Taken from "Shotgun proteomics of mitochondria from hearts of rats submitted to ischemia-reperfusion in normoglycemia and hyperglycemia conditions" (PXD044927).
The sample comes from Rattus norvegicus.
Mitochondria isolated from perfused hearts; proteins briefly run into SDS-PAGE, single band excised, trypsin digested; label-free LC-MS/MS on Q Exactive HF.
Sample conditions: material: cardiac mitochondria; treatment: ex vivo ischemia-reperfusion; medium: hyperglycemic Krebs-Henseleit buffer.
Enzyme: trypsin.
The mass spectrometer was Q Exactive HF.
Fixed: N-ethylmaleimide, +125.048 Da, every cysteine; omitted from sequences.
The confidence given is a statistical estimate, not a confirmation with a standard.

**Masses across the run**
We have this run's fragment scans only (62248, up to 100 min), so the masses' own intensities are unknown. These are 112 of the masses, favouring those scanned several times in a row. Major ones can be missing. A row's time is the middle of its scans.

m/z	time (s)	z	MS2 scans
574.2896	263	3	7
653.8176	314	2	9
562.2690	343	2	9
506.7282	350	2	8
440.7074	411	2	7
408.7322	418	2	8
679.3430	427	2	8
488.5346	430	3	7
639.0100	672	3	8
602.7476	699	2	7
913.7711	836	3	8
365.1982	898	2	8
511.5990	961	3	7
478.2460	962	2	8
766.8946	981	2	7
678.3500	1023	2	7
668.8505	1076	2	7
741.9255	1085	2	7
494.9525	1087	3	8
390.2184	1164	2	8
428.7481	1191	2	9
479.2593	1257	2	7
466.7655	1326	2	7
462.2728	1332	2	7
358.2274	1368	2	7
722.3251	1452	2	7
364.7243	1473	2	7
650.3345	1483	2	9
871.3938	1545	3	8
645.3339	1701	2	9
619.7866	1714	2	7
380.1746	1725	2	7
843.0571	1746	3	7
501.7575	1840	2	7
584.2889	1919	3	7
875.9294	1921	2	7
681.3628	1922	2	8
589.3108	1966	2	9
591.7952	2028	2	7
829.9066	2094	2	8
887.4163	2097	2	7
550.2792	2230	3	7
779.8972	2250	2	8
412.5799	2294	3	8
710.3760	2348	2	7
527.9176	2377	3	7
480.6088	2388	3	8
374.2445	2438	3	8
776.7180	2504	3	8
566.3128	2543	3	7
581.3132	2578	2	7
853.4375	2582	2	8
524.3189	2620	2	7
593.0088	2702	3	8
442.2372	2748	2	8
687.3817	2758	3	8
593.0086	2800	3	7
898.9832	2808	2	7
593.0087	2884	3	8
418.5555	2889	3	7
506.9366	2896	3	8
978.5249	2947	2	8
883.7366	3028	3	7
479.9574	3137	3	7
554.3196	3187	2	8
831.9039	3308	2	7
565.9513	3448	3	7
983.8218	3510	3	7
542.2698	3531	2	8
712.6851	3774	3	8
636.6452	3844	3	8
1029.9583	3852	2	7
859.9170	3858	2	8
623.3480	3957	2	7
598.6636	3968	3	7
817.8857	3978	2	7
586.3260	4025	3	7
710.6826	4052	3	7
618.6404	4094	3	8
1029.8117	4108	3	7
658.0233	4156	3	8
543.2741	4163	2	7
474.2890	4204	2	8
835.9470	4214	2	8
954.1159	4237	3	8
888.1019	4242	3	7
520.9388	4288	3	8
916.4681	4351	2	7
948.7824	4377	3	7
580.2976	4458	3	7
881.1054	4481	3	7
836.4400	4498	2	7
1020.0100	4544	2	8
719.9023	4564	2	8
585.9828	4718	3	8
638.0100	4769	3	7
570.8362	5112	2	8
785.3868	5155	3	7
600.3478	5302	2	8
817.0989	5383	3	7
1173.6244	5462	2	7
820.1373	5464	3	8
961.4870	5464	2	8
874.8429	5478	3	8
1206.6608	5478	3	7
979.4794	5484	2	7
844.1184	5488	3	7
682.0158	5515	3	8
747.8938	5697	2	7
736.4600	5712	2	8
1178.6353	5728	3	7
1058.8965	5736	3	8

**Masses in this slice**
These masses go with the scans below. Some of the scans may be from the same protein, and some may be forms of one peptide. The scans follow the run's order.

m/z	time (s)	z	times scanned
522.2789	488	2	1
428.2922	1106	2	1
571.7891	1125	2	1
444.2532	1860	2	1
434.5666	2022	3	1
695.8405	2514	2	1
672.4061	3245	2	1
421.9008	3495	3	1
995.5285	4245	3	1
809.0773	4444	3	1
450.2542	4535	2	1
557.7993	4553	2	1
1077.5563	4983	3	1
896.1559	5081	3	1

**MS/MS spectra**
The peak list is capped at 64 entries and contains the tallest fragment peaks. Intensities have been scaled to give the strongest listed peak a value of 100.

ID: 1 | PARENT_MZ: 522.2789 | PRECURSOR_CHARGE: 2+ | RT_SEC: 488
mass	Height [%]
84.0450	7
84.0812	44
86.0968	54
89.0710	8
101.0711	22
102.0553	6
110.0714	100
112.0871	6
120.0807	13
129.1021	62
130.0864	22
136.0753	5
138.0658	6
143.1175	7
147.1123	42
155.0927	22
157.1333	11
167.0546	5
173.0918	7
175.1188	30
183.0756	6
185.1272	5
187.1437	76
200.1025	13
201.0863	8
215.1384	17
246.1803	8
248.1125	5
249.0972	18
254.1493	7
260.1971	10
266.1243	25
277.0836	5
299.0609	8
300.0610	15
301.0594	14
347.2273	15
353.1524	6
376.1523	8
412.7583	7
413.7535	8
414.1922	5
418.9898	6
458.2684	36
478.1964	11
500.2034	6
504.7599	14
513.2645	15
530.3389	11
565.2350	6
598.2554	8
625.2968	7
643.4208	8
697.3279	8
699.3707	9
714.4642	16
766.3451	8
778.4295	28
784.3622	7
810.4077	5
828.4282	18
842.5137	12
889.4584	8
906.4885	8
Candidate: HQSSGTVSLK
Probability: 0.99
From: Integrin alpha-7 (Itga7, Q63258)
Labelled peaks: {"y1": 147.1123, "y2": 260.1971, "y3": 347.2273, "y8": 778.4295, "y9": 906.4885, "b2": 266.1243, "b3": 353.1524, "b6": 598.2554, "b7": 697.3279, "b8": 784.3622, "y1-H2O": 129.1021, "y1-NH3": 130.0864, "y9-NH3": 889.4584, "b2-H2O": 248.1125, "b2-NH3": 249.0972, "b8-H2O": 766.3451, "precursor-H2O 2+": 513.2645, "immonium Q-NH3": 84.0450, "immonium K-NH3": 84.0812, "immonium L/I": 86.0968, "immonium Q": 101.0711, "immonium H": 110.0714}

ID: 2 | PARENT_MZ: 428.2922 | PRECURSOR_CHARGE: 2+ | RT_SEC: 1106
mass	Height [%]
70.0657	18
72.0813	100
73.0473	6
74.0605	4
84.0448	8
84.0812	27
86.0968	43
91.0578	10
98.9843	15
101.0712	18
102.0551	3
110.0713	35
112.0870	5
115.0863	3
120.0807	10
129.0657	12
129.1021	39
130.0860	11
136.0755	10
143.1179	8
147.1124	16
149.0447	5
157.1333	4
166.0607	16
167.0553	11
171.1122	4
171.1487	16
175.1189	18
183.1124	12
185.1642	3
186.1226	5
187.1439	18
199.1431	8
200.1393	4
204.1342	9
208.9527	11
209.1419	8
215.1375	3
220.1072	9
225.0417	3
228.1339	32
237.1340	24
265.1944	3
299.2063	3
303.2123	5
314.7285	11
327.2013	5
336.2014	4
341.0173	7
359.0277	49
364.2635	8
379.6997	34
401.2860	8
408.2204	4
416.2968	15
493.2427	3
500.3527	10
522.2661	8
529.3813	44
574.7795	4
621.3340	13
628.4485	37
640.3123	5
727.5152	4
Candidate: GAVVILRK
Probability: 0.99
From: Integrin alpha-7 (Itga7, Q63258)
Labelled peaks: {"y1": 147.1124, "y2": 303.2123, "y3": 416.2968, "y4": 529.3813, "y4 2+": 265.1944, "y5": 628.4485, "y5 2+": 314.7285, "y6": 727.5152, "y6 2+": 364.2635, "b2": 129.0657, "b3": 228.1339, "b4": 327.2013, "y1-H2O": 129.1021, "y1-NH3": 130.0860, "a2": 101.0712, "a3": 200.1393, "a4": 299.2063, "int AV-CO": 143.1179, "int AV": 171.1122, "int VV-CO": 171.1487, "int VV": 199.1431, "immonium V": 72.0813, "immonium K-NH3": 84.0812, "immonium L/I": 86.0968, "immonium R-NH3": 112.0870}

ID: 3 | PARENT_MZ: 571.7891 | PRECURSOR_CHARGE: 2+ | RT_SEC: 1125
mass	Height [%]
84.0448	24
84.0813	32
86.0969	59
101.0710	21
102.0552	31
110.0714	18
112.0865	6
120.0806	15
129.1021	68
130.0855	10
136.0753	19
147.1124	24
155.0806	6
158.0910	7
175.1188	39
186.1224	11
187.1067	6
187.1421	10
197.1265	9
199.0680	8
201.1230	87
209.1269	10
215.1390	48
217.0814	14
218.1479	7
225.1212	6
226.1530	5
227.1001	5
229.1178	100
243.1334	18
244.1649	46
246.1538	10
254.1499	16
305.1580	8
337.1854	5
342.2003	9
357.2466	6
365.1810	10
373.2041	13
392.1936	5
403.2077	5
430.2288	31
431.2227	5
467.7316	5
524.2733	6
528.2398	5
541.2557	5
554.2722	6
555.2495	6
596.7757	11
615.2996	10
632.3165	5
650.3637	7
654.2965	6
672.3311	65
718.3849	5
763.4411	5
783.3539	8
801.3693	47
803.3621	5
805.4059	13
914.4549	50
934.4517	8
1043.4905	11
Candidate: VELEGGQGPEK
Probability: 0.98
From: Integrin alpha-7 (Itga7, Q63258)
Labelled peaks: {"y1": 147.1124, "y3": 373.2041, "y4": 430.2288, "y6": 615.2996, "y7": 672.3311, "y8": 801.3693, "y9": 914.4549, "y10": 1043.4905, "b2": 229.1178, "b3": 342.2003, "y1-H2O": 129.1021, "y1-NH3": 130.0855, "y5-NH3": 541.2557, "y8-H2O": 783.3539, "a2": 201.1230, "int GP": 155.0806, "int EL-CO": 215.1390, "int EL-H2O": 225.1212, "int PE": 227.1001, "int EL": 243.1334, "immonium E-H2O": 84.0448, "immonium K-NH3": 84.0813, "immonium L/I": 86.0969, "immonium Q": 101.0710, "immonium E": 102.0552}

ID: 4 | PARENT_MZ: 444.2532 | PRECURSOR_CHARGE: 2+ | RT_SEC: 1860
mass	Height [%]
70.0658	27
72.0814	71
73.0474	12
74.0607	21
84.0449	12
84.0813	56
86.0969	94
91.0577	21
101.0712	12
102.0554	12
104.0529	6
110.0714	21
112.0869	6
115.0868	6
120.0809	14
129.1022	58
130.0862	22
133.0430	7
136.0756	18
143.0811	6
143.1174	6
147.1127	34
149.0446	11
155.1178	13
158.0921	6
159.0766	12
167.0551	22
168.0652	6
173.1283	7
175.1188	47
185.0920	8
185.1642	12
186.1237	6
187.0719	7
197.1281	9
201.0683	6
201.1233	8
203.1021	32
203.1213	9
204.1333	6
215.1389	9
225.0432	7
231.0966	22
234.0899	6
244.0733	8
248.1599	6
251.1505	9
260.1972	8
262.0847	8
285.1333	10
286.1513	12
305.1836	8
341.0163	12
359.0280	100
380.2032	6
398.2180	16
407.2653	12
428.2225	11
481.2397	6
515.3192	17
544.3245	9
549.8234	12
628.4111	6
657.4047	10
Candidate: TEIHFLK
Probability: 0.99
From: Integrin alpha-7 (Itga7, Q63258)
Labelled peaks: {"y1": 147.1127, "y2": 260.1972, "y3": 407.2653, "y4": 544.3245, "y5": 657.4047, "b2": 231.0966, "b4": 481.2397, "y1-H2O": 129.1022, "y1-NH3": 130.0862, "a1": 74.0607, "a2": 203.1021, "int IHF": 398.2180, "immonium E-H2O": 84.0449, "immonium K-NH3": 84.0813, "immonium L/I": 86.0969, "immonium E": 102.0554, "immonium H": 110.0714, "immonium F": 120.0809}

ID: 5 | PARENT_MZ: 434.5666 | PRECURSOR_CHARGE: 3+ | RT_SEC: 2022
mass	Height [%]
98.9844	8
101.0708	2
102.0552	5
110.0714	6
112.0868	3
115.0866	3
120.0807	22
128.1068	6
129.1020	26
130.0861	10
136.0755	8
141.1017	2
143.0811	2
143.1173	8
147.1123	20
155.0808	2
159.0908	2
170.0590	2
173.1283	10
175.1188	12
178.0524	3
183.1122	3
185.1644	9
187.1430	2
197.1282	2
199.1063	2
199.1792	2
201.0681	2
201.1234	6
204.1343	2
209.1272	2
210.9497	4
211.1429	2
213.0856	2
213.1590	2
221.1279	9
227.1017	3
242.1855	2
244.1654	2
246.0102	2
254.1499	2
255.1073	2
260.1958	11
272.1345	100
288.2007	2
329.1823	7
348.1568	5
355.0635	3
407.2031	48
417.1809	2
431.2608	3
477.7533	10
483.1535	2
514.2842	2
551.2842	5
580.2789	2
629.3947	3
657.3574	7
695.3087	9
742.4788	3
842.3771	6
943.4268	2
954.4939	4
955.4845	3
Candidate: VTFPGRGPDDLK
Probability: 0.90
From: Integrin alpha-7 (Itga7, Q63258)
Labelled peaks: {"y1": 147.1123, "y2": 260.1958, "y9": 954.4939, "y9 2+": 477.7533, "y10 2+": 551.2842, "b2": 201.1234, "y1-H2O": 129.1020, "y1-NH3": 130.0861, "y2-H2O": 242.1855, "b2-H2O": 183.1122, "a2": 173.1283, "int PGRGPD": 580.2789, "immonium R-NH3": 112.0868, "immonium F": 120.0807}

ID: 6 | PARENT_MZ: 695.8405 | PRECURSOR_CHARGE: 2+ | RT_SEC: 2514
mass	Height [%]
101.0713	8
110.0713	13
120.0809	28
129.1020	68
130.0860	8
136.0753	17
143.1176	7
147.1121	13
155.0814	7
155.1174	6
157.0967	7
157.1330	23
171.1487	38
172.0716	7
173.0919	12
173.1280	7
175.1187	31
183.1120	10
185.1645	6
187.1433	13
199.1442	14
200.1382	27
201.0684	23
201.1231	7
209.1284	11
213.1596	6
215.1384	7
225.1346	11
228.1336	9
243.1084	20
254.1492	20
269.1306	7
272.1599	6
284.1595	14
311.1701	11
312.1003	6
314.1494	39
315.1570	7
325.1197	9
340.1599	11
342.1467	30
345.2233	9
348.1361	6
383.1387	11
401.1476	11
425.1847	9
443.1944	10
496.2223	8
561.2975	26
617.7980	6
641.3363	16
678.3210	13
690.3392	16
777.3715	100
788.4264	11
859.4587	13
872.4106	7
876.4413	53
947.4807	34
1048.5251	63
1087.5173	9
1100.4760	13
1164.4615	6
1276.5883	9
Candidate: LCTAVSESEVAR isolated at M+1
Probability: 0.90
Labelled peaks: {"y1": 175.1187, "y3": 345.2233, "y5": 561.2975, "y6": 690.3392, "y7": 777.3715, "y8": 876.4413, "y9": 947.4807, "y10": 1048.5251, "y11": 1276.5883, "b2": 342.1467, "b3": 443.1944, "b3-H2O": 425.1847, "b4-H2O": 496.2223, "a2": 314.1494, "int TA-H2O": 155.0814, "int TA": 173.0919, "int TAV-H2O": 254.1492, "int TAV": 272.1599, "int CTA-H2O": 383.1387, "int CTA": 401.1476}

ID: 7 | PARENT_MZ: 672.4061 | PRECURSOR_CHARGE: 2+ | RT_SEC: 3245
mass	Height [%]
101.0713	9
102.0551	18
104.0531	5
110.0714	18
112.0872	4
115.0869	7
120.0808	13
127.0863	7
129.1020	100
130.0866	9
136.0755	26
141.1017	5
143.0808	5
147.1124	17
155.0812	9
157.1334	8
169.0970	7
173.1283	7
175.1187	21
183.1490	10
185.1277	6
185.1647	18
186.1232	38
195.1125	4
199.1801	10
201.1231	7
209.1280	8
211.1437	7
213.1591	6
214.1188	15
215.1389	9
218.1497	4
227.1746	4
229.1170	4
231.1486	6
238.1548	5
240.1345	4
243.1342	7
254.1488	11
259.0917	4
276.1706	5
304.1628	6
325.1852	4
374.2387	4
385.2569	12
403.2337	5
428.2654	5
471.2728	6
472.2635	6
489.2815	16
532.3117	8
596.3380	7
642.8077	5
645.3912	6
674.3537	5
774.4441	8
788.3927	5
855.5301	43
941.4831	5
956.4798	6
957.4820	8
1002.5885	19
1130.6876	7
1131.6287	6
Candidate: NVKFPILSANIK
Probability: 0.99
From: 5'-nucleotidase (Nt5e, P21588)
Labelled peaks: {"y1": 147.1124, "y3": 374.2387, "y5": 532.3117, "y6": 645.3912, "y8": 855.5301, "y8 2+": 428.2654, "y9": 1002.5885, "y10": 1130.6876, "b2": 214.1188, "b4": 489.2815, "y1-H2O": 129.1020, "y1-NH3": 130.0866, "b3-NH3": 325.1852, "b4-H2O": 471.2728, "a2": 186.1232, "int PILSAN": 596.3380, "immonium F": 120.0808}

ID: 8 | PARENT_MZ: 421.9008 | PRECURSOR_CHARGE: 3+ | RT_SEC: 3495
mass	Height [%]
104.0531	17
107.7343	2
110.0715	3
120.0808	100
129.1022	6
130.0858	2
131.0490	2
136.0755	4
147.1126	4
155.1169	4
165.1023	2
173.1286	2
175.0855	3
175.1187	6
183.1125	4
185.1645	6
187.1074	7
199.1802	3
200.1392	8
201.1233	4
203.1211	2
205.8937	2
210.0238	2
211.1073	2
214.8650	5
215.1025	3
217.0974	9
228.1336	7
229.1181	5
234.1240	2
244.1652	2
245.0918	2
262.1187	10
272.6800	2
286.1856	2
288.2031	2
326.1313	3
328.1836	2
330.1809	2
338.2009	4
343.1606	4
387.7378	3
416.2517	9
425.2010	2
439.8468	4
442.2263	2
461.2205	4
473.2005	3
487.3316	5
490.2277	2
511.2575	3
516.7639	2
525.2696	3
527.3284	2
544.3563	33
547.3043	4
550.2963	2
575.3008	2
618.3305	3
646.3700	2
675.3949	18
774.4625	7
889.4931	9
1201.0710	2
Candidate: FNLDVMGAIRK
Probability: 0.99
From: Integrin alpha-7 (Itga7, Q63258)
Labelled peaks: {"y1": 147.1126, "y4": 487.3316, "y5": 544.3563, "y5 2+": 272.6800, "y6": 675.3949, "y6 2+": 338.2009, "y7": 774.4625, "y7 2+": 387.7378, "y8": 889.4931, "b2": 262.1187, "b4": 490.2277, "y1-H2O": 129.1022, "y1-NH3": 130.0858, "y2-NH3": 286.1856, "y3-NH3 2+": 200.1392, "y5-NH3": 527.3284, "b2-NH3": 245.0918, "b4-NH3": 473.2005, "b10-H2O 2+": 550.2963, "a2": 234.1240, "int DV-CO": 187.1074, "int LD-CO": 201.1233, "int DV": 215.1025, "int NL": 228.1336, "int LD": 229.1181, "int LDV": 328.1836, "int NLD": 343.1606, "int NLDV": 442.2263, "immonium M": 104.0531, "immonium F": 120.0808}

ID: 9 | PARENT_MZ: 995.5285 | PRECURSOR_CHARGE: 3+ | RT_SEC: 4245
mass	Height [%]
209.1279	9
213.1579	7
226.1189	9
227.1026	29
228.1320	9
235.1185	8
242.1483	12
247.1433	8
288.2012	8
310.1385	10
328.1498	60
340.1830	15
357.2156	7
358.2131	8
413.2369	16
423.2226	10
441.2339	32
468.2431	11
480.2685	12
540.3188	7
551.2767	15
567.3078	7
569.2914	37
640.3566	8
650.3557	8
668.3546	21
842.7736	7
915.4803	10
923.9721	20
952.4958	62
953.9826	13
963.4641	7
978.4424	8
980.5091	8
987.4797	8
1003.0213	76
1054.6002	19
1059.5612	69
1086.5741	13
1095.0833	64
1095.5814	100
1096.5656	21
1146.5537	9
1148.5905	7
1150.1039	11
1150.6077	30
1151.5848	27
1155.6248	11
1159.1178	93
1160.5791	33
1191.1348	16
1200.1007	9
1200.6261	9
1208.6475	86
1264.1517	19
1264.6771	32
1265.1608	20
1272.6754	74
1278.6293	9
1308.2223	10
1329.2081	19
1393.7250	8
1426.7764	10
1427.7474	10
Candidate: TPEIQVQALTGPNQGITEILMNRPHAR
Probability: 0.90
From: Enoyl Coenzyme A hydratase domain containing 2 (Predicted), isoform CRA_a (Echdc2, A6JYU2)
Labelled peaks: {"y4": 480.2685, "y17 2+": 952.4958, "y18 2+": 1003.0213, "y19 2+": 1059.5612, "y20 2+": 1095.0833, "y21 2+": 1159.1178, "y22 2+": 1208.6475, "y23 2+": 1272.6754, "y24 2+": 1329.2081, "y25 2+": 1393.7250, "b3": 328.1498, "b4": 441.2339, "b5": 569.2914, "b6": 668.3546, "y16-NH3 2+": 915.4803, "y20-NH3 2+": 1086.5741, "y21-H2O 2+": 1150.1039, "y21-NH3 2+": 1150.6077, "y23-NH3 2+": 1264.1517, "b3-H2O": 310.1385, "b4-H2O": 423.2226, "b5-H2O": 551.2767, "b6-H2O": 650.3557, "a4": 413.2369, "int PE": 227.1026, "int QV": 228.1320, "int PH": 235.1185, "int IQ": 242.1483, "int PEI": 340.1830, "int ILM": 358.2131, "int PEIQ": 468.2431, "y20 2+ isotope": 1095.5814}

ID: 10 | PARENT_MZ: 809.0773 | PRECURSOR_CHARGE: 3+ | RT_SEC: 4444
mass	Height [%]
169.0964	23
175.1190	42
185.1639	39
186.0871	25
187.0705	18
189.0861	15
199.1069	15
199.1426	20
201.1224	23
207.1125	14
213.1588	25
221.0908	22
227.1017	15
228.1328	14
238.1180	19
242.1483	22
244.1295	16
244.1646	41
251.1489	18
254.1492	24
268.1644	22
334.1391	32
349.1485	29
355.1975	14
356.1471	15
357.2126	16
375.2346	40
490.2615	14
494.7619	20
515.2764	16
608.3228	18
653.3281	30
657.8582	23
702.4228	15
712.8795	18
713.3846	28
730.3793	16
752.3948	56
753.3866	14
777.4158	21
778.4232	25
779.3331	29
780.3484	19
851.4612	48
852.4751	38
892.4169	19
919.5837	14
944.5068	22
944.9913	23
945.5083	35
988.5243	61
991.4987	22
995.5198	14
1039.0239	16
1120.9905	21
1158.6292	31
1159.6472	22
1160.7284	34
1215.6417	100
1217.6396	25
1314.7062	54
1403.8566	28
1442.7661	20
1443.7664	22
Candidate: YGQSTGEFLQVGGIHVVYDISR
Probability: 0.99
From: 5'-nucleotidase (Nt5e, P21588)
Labelled peaks: {"y1": 175.1190, "y3": 375.2346, "y4": 490.2615, "y5": 653.3281, "y6": 752.3948, "y7": 851.4612, "y8": 988.5243, "y8 2+": 494.7619, "y10": 1158.6292, "y11": 1215.6417, "y11 2+": 608.3228, "y12": 1314.7062, "y12 2+": 657.8582, "y13": 1442.7661, "y14 2+": 778.4232, "y17 2+": 944.9913, "y18 2+": 995.5198, "y19 2+": 1039.0239, "b2": 221.0908, "b3": 349.1485, "y13-H2O 2+": 712.8795, "y13-NH3 2+": 713.3846, "int GQ": 186.0871, "int GE": 187.0705, "int ST": 189.0861, "int VV": 199.1426, "int IS": 201.1224, "int QV": 228.1328, "int LQ": 242.1483, "int IH": 251.1489, "int GEF": 334.1391, "y13 isotope": 1443.7664}

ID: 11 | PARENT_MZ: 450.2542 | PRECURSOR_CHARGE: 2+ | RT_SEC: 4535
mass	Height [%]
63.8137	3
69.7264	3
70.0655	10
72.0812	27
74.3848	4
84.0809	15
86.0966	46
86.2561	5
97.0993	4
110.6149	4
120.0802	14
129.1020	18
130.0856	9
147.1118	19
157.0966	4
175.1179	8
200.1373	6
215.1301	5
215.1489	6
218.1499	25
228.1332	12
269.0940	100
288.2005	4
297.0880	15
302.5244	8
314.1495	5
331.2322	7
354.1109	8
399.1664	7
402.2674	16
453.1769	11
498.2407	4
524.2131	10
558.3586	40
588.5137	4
Candidate: CLGVALAK
Probability: 0.99
From: Enoyl Coenzyme A hydratase domain containing 2 (Predicted), isoform CRA_a (Echdc2, A6JYU2)
Labelled peaks: {"y1": 147.1118, "y2": 218.1499, "y3": 331.2322, "y4": 402.2674, "y6": 558.3586, "b3": 399.1664, "b4": 498.2407, "y1-H2O": 129.1020, "y1-NH3": 130.0856, "y2-H2O": 200.1373, "a2": 314.1495, "int GV": 157.0966, "int GVA": 228.1332, "immonium V": 72.0812, "immonium K-NH3": 84.0809, "immonium L/I": 86.0966}

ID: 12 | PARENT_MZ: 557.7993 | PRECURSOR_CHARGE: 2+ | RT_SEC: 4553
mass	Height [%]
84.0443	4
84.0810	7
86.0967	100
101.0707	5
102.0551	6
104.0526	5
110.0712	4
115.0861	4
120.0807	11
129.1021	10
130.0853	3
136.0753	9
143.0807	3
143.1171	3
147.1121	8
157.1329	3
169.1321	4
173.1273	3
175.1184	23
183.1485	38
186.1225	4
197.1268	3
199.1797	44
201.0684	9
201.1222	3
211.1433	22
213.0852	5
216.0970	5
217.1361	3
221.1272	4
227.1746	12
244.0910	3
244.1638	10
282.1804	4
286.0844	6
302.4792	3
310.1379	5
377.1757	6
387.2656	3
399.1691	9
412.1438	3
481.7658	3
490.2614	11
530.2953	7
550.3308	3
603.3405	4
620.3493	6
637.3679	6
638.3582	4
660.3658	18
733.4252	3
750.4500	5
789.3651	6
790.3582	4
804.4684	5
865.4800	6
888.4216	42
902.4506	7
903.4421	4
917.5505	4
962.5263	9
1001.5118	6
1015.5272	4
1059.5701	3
Candidate: LLCGLLSDR
Probability: 0.99
From: Macrophage migration inhibitory factor (Mif, P30904)
Labelled peaks: {"y1": 175.1184, "y3": 377.1757, "y4": 490.2614, "y5": 603.3405, "y6": 660.3658, "y7": 888.4216, "y8": 1001.5118, "b2": 227.1746, "a2": 199.1797, "int LS-CO": 173.1273, "int LS": 201.1222, "int CG": 286.0844, "int LCG": 399.1691, "immonium L/I": 86.0967}

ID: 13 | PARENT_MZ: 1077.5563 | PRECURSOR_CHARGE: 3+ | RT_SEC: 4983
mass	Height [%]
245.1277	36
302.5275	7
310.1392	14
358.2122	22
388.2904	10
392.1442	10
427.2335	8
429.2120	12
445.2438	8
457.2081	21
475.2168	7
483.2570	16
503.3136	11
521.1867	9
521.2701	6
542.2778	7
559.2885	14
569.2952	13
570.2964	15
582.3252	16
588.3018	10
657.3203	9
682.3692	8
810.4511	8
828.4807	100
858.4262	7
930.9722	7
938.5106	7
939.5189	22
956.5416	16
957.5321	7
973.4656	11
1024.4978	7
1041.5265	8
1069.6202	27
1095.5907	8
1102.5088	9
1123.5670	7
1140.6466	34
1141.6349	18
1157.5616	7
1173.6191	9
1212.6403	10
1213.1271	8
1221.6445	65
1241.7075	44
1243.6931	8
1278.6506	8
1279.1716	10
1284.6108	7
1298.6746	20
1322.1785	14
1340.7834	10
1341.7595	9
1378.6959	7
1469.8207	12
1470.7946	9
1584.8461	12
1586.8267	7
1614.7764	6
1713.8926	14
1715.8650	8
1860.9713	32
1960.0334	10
Candidate: ETPFLSNPGTNLVFEDEVTALQPEVDKLK
Probability: 0.99
From: 5'-nucleotidase (Nt5e, P21588)
Labelled peaks: {"y3": 388.2904, "y4": 503.3136, "y7": 828.4807, "y8": 956.5416, "y9": 1069.6202, "y10": 1140.6466, "y11": 1241.7075, "y12": 1340.7834, "y13": 1469.8207, "y14": 1584.8461, "y15": 1713.8926, "y16": 1860.9713, "y16 2+": 930.9722, "y17": 1960.0334, "y22 2+": 1221.6445, "y23 2+": 1278.6506, "y24 2+": 1322.1785, "y25 2+": 1378.6959, "b4": 475.2168, "b5": 588.3018, "y8-NH3": 939.5189, "y22-H2O 2+": 1212.6403, "y22-NH3 2+": 1213.1271, "b3-H2O": 310.1392, "b4-H2O": 457.2081, "b5-H2O": 570.2964, "b6-H2O": 657.3203, "int PF": 245.1277, "int PFL": 358.2122, "int FED": 392.1442, "int PFLS": 445.2438, "int PGTNL": 483.2570, "int FEDE": 521.1867, "int PFLSN": 559.2885, "int PEVDK": 569.2952, "int PGTNLV": 582.3252}

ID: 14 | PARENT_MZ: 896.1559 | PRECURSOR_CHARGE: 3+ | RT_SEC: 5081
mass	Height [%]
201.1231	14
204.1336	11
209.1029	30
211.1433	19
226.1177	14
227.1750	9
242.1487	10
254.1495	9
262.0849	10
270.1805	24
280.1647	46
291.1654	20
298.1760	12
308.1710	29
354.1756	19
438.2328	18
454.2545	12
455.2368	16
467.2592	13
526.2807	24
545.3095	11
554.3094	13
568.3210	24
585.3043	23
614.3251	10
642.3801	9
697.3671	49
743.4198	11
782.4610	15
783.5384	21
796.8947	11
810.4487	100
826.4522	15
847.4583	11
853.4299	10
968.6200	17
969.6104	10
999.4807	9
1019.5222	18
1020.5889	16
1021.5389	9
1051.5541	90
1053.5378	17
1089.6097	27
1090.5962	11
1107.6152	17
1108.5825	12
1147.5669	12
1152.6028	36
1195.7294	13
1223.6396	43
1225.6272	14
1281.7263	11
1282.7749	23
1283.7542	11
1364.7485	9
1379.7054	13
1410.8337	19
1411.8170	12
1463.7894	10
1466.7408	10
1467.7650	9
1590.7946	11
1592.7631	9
Candidate: AHVFIELPLSISGVATPQQLFFSGK
Probability: 0.99
From: Integrin alpha-7 (Itga7, Q63258)
Labelled peaks: {"y2": 204.1336, "y3": 291.1654, "y4": 438.2328, "y5": 585.3043, "y9": 1051.5541, "y9 2+": 526.2807, "y10": 1152.6028, "y11": 1223.6396, "b2": 209.1029, "b3": 308.1710, "b4": 455.2368, "b5": 568.3210, "b6": 697.3671, "b7": 810.4487, "b8 2+": 454.2545, "b9": 1020.5889, "b10": 1107.6152, "b10 2+": 554.3094, "b13": 1364.7485, "b10-H2O": 1089.6097, "b10-H2O 2+": 545.3095, "int LS": 201.1231, "int LP": 211.1433, "int PQ": 226.1177, "int QL": 242.1487, "int PLS-H2O": 280.1647, "int PLS": 298.1760, "int PQQ": 354.1756, "int PQQL": 467.2592, "int PQQLF": 614.3251}

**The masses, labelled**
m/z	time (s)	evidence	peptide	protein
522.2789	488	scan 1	HQSSGTVSLK	Itga7
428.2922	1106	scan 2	GAVVILRK	Itga7
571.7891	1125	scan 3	VELEGGQGPEK	Itga7
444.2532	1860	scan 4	TEIHFLK	Itga7
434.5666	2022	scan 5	VTFPGRGPDDLK	Itga7
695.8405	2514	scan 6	LCTAVSESEVAR isolated at M+1	-
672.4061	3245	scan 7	NVKFPILSANIK	Nt5e
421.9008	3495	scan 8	FNLDVMGAIRK	Itga7
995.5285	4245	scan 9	TPEIQVQALTGPNQGITEILMNRPHAR	Echdc2
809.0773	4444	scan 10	YGQSTGEFLQVGGIHVVYDISR	Nt5e
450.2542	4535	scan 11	CLGVALAK	Echdc2
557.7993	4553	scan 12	LLCGLLSDR	Mif
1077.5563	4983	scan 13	ETPFLSNPGTNLVFEDEVTALQPEVDKLK	Nt5e
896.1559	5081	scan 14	AHVFIELPLSISGVATPQQLFFSGK	Itga7

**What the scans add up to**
- Scans 1, 2, 3, 4, 5, 8 and 14: 7 peptides of Integrin alpha-7 (Itga7, Q63258). These scans cover residues 34-44, 292-299, 543-564, 628-634, 798-822 and 880-890 of its 1135 residues.
- Scans 7, 10 and 13: 3 peptides of 5'-nucleotidase (Nt5e, P21588). These scans cover residues 136-147, 182-210 and 444-465 of its 576 residues.
- Scans 9 and 11: 2 peptides of Enoyl Coenzyme A hydratase domain containing 2 (Predicted), isoform CRA_a (Echdc2, A6JYU2). These scans cover residues 31-57 and 184-191 of its 296 residues.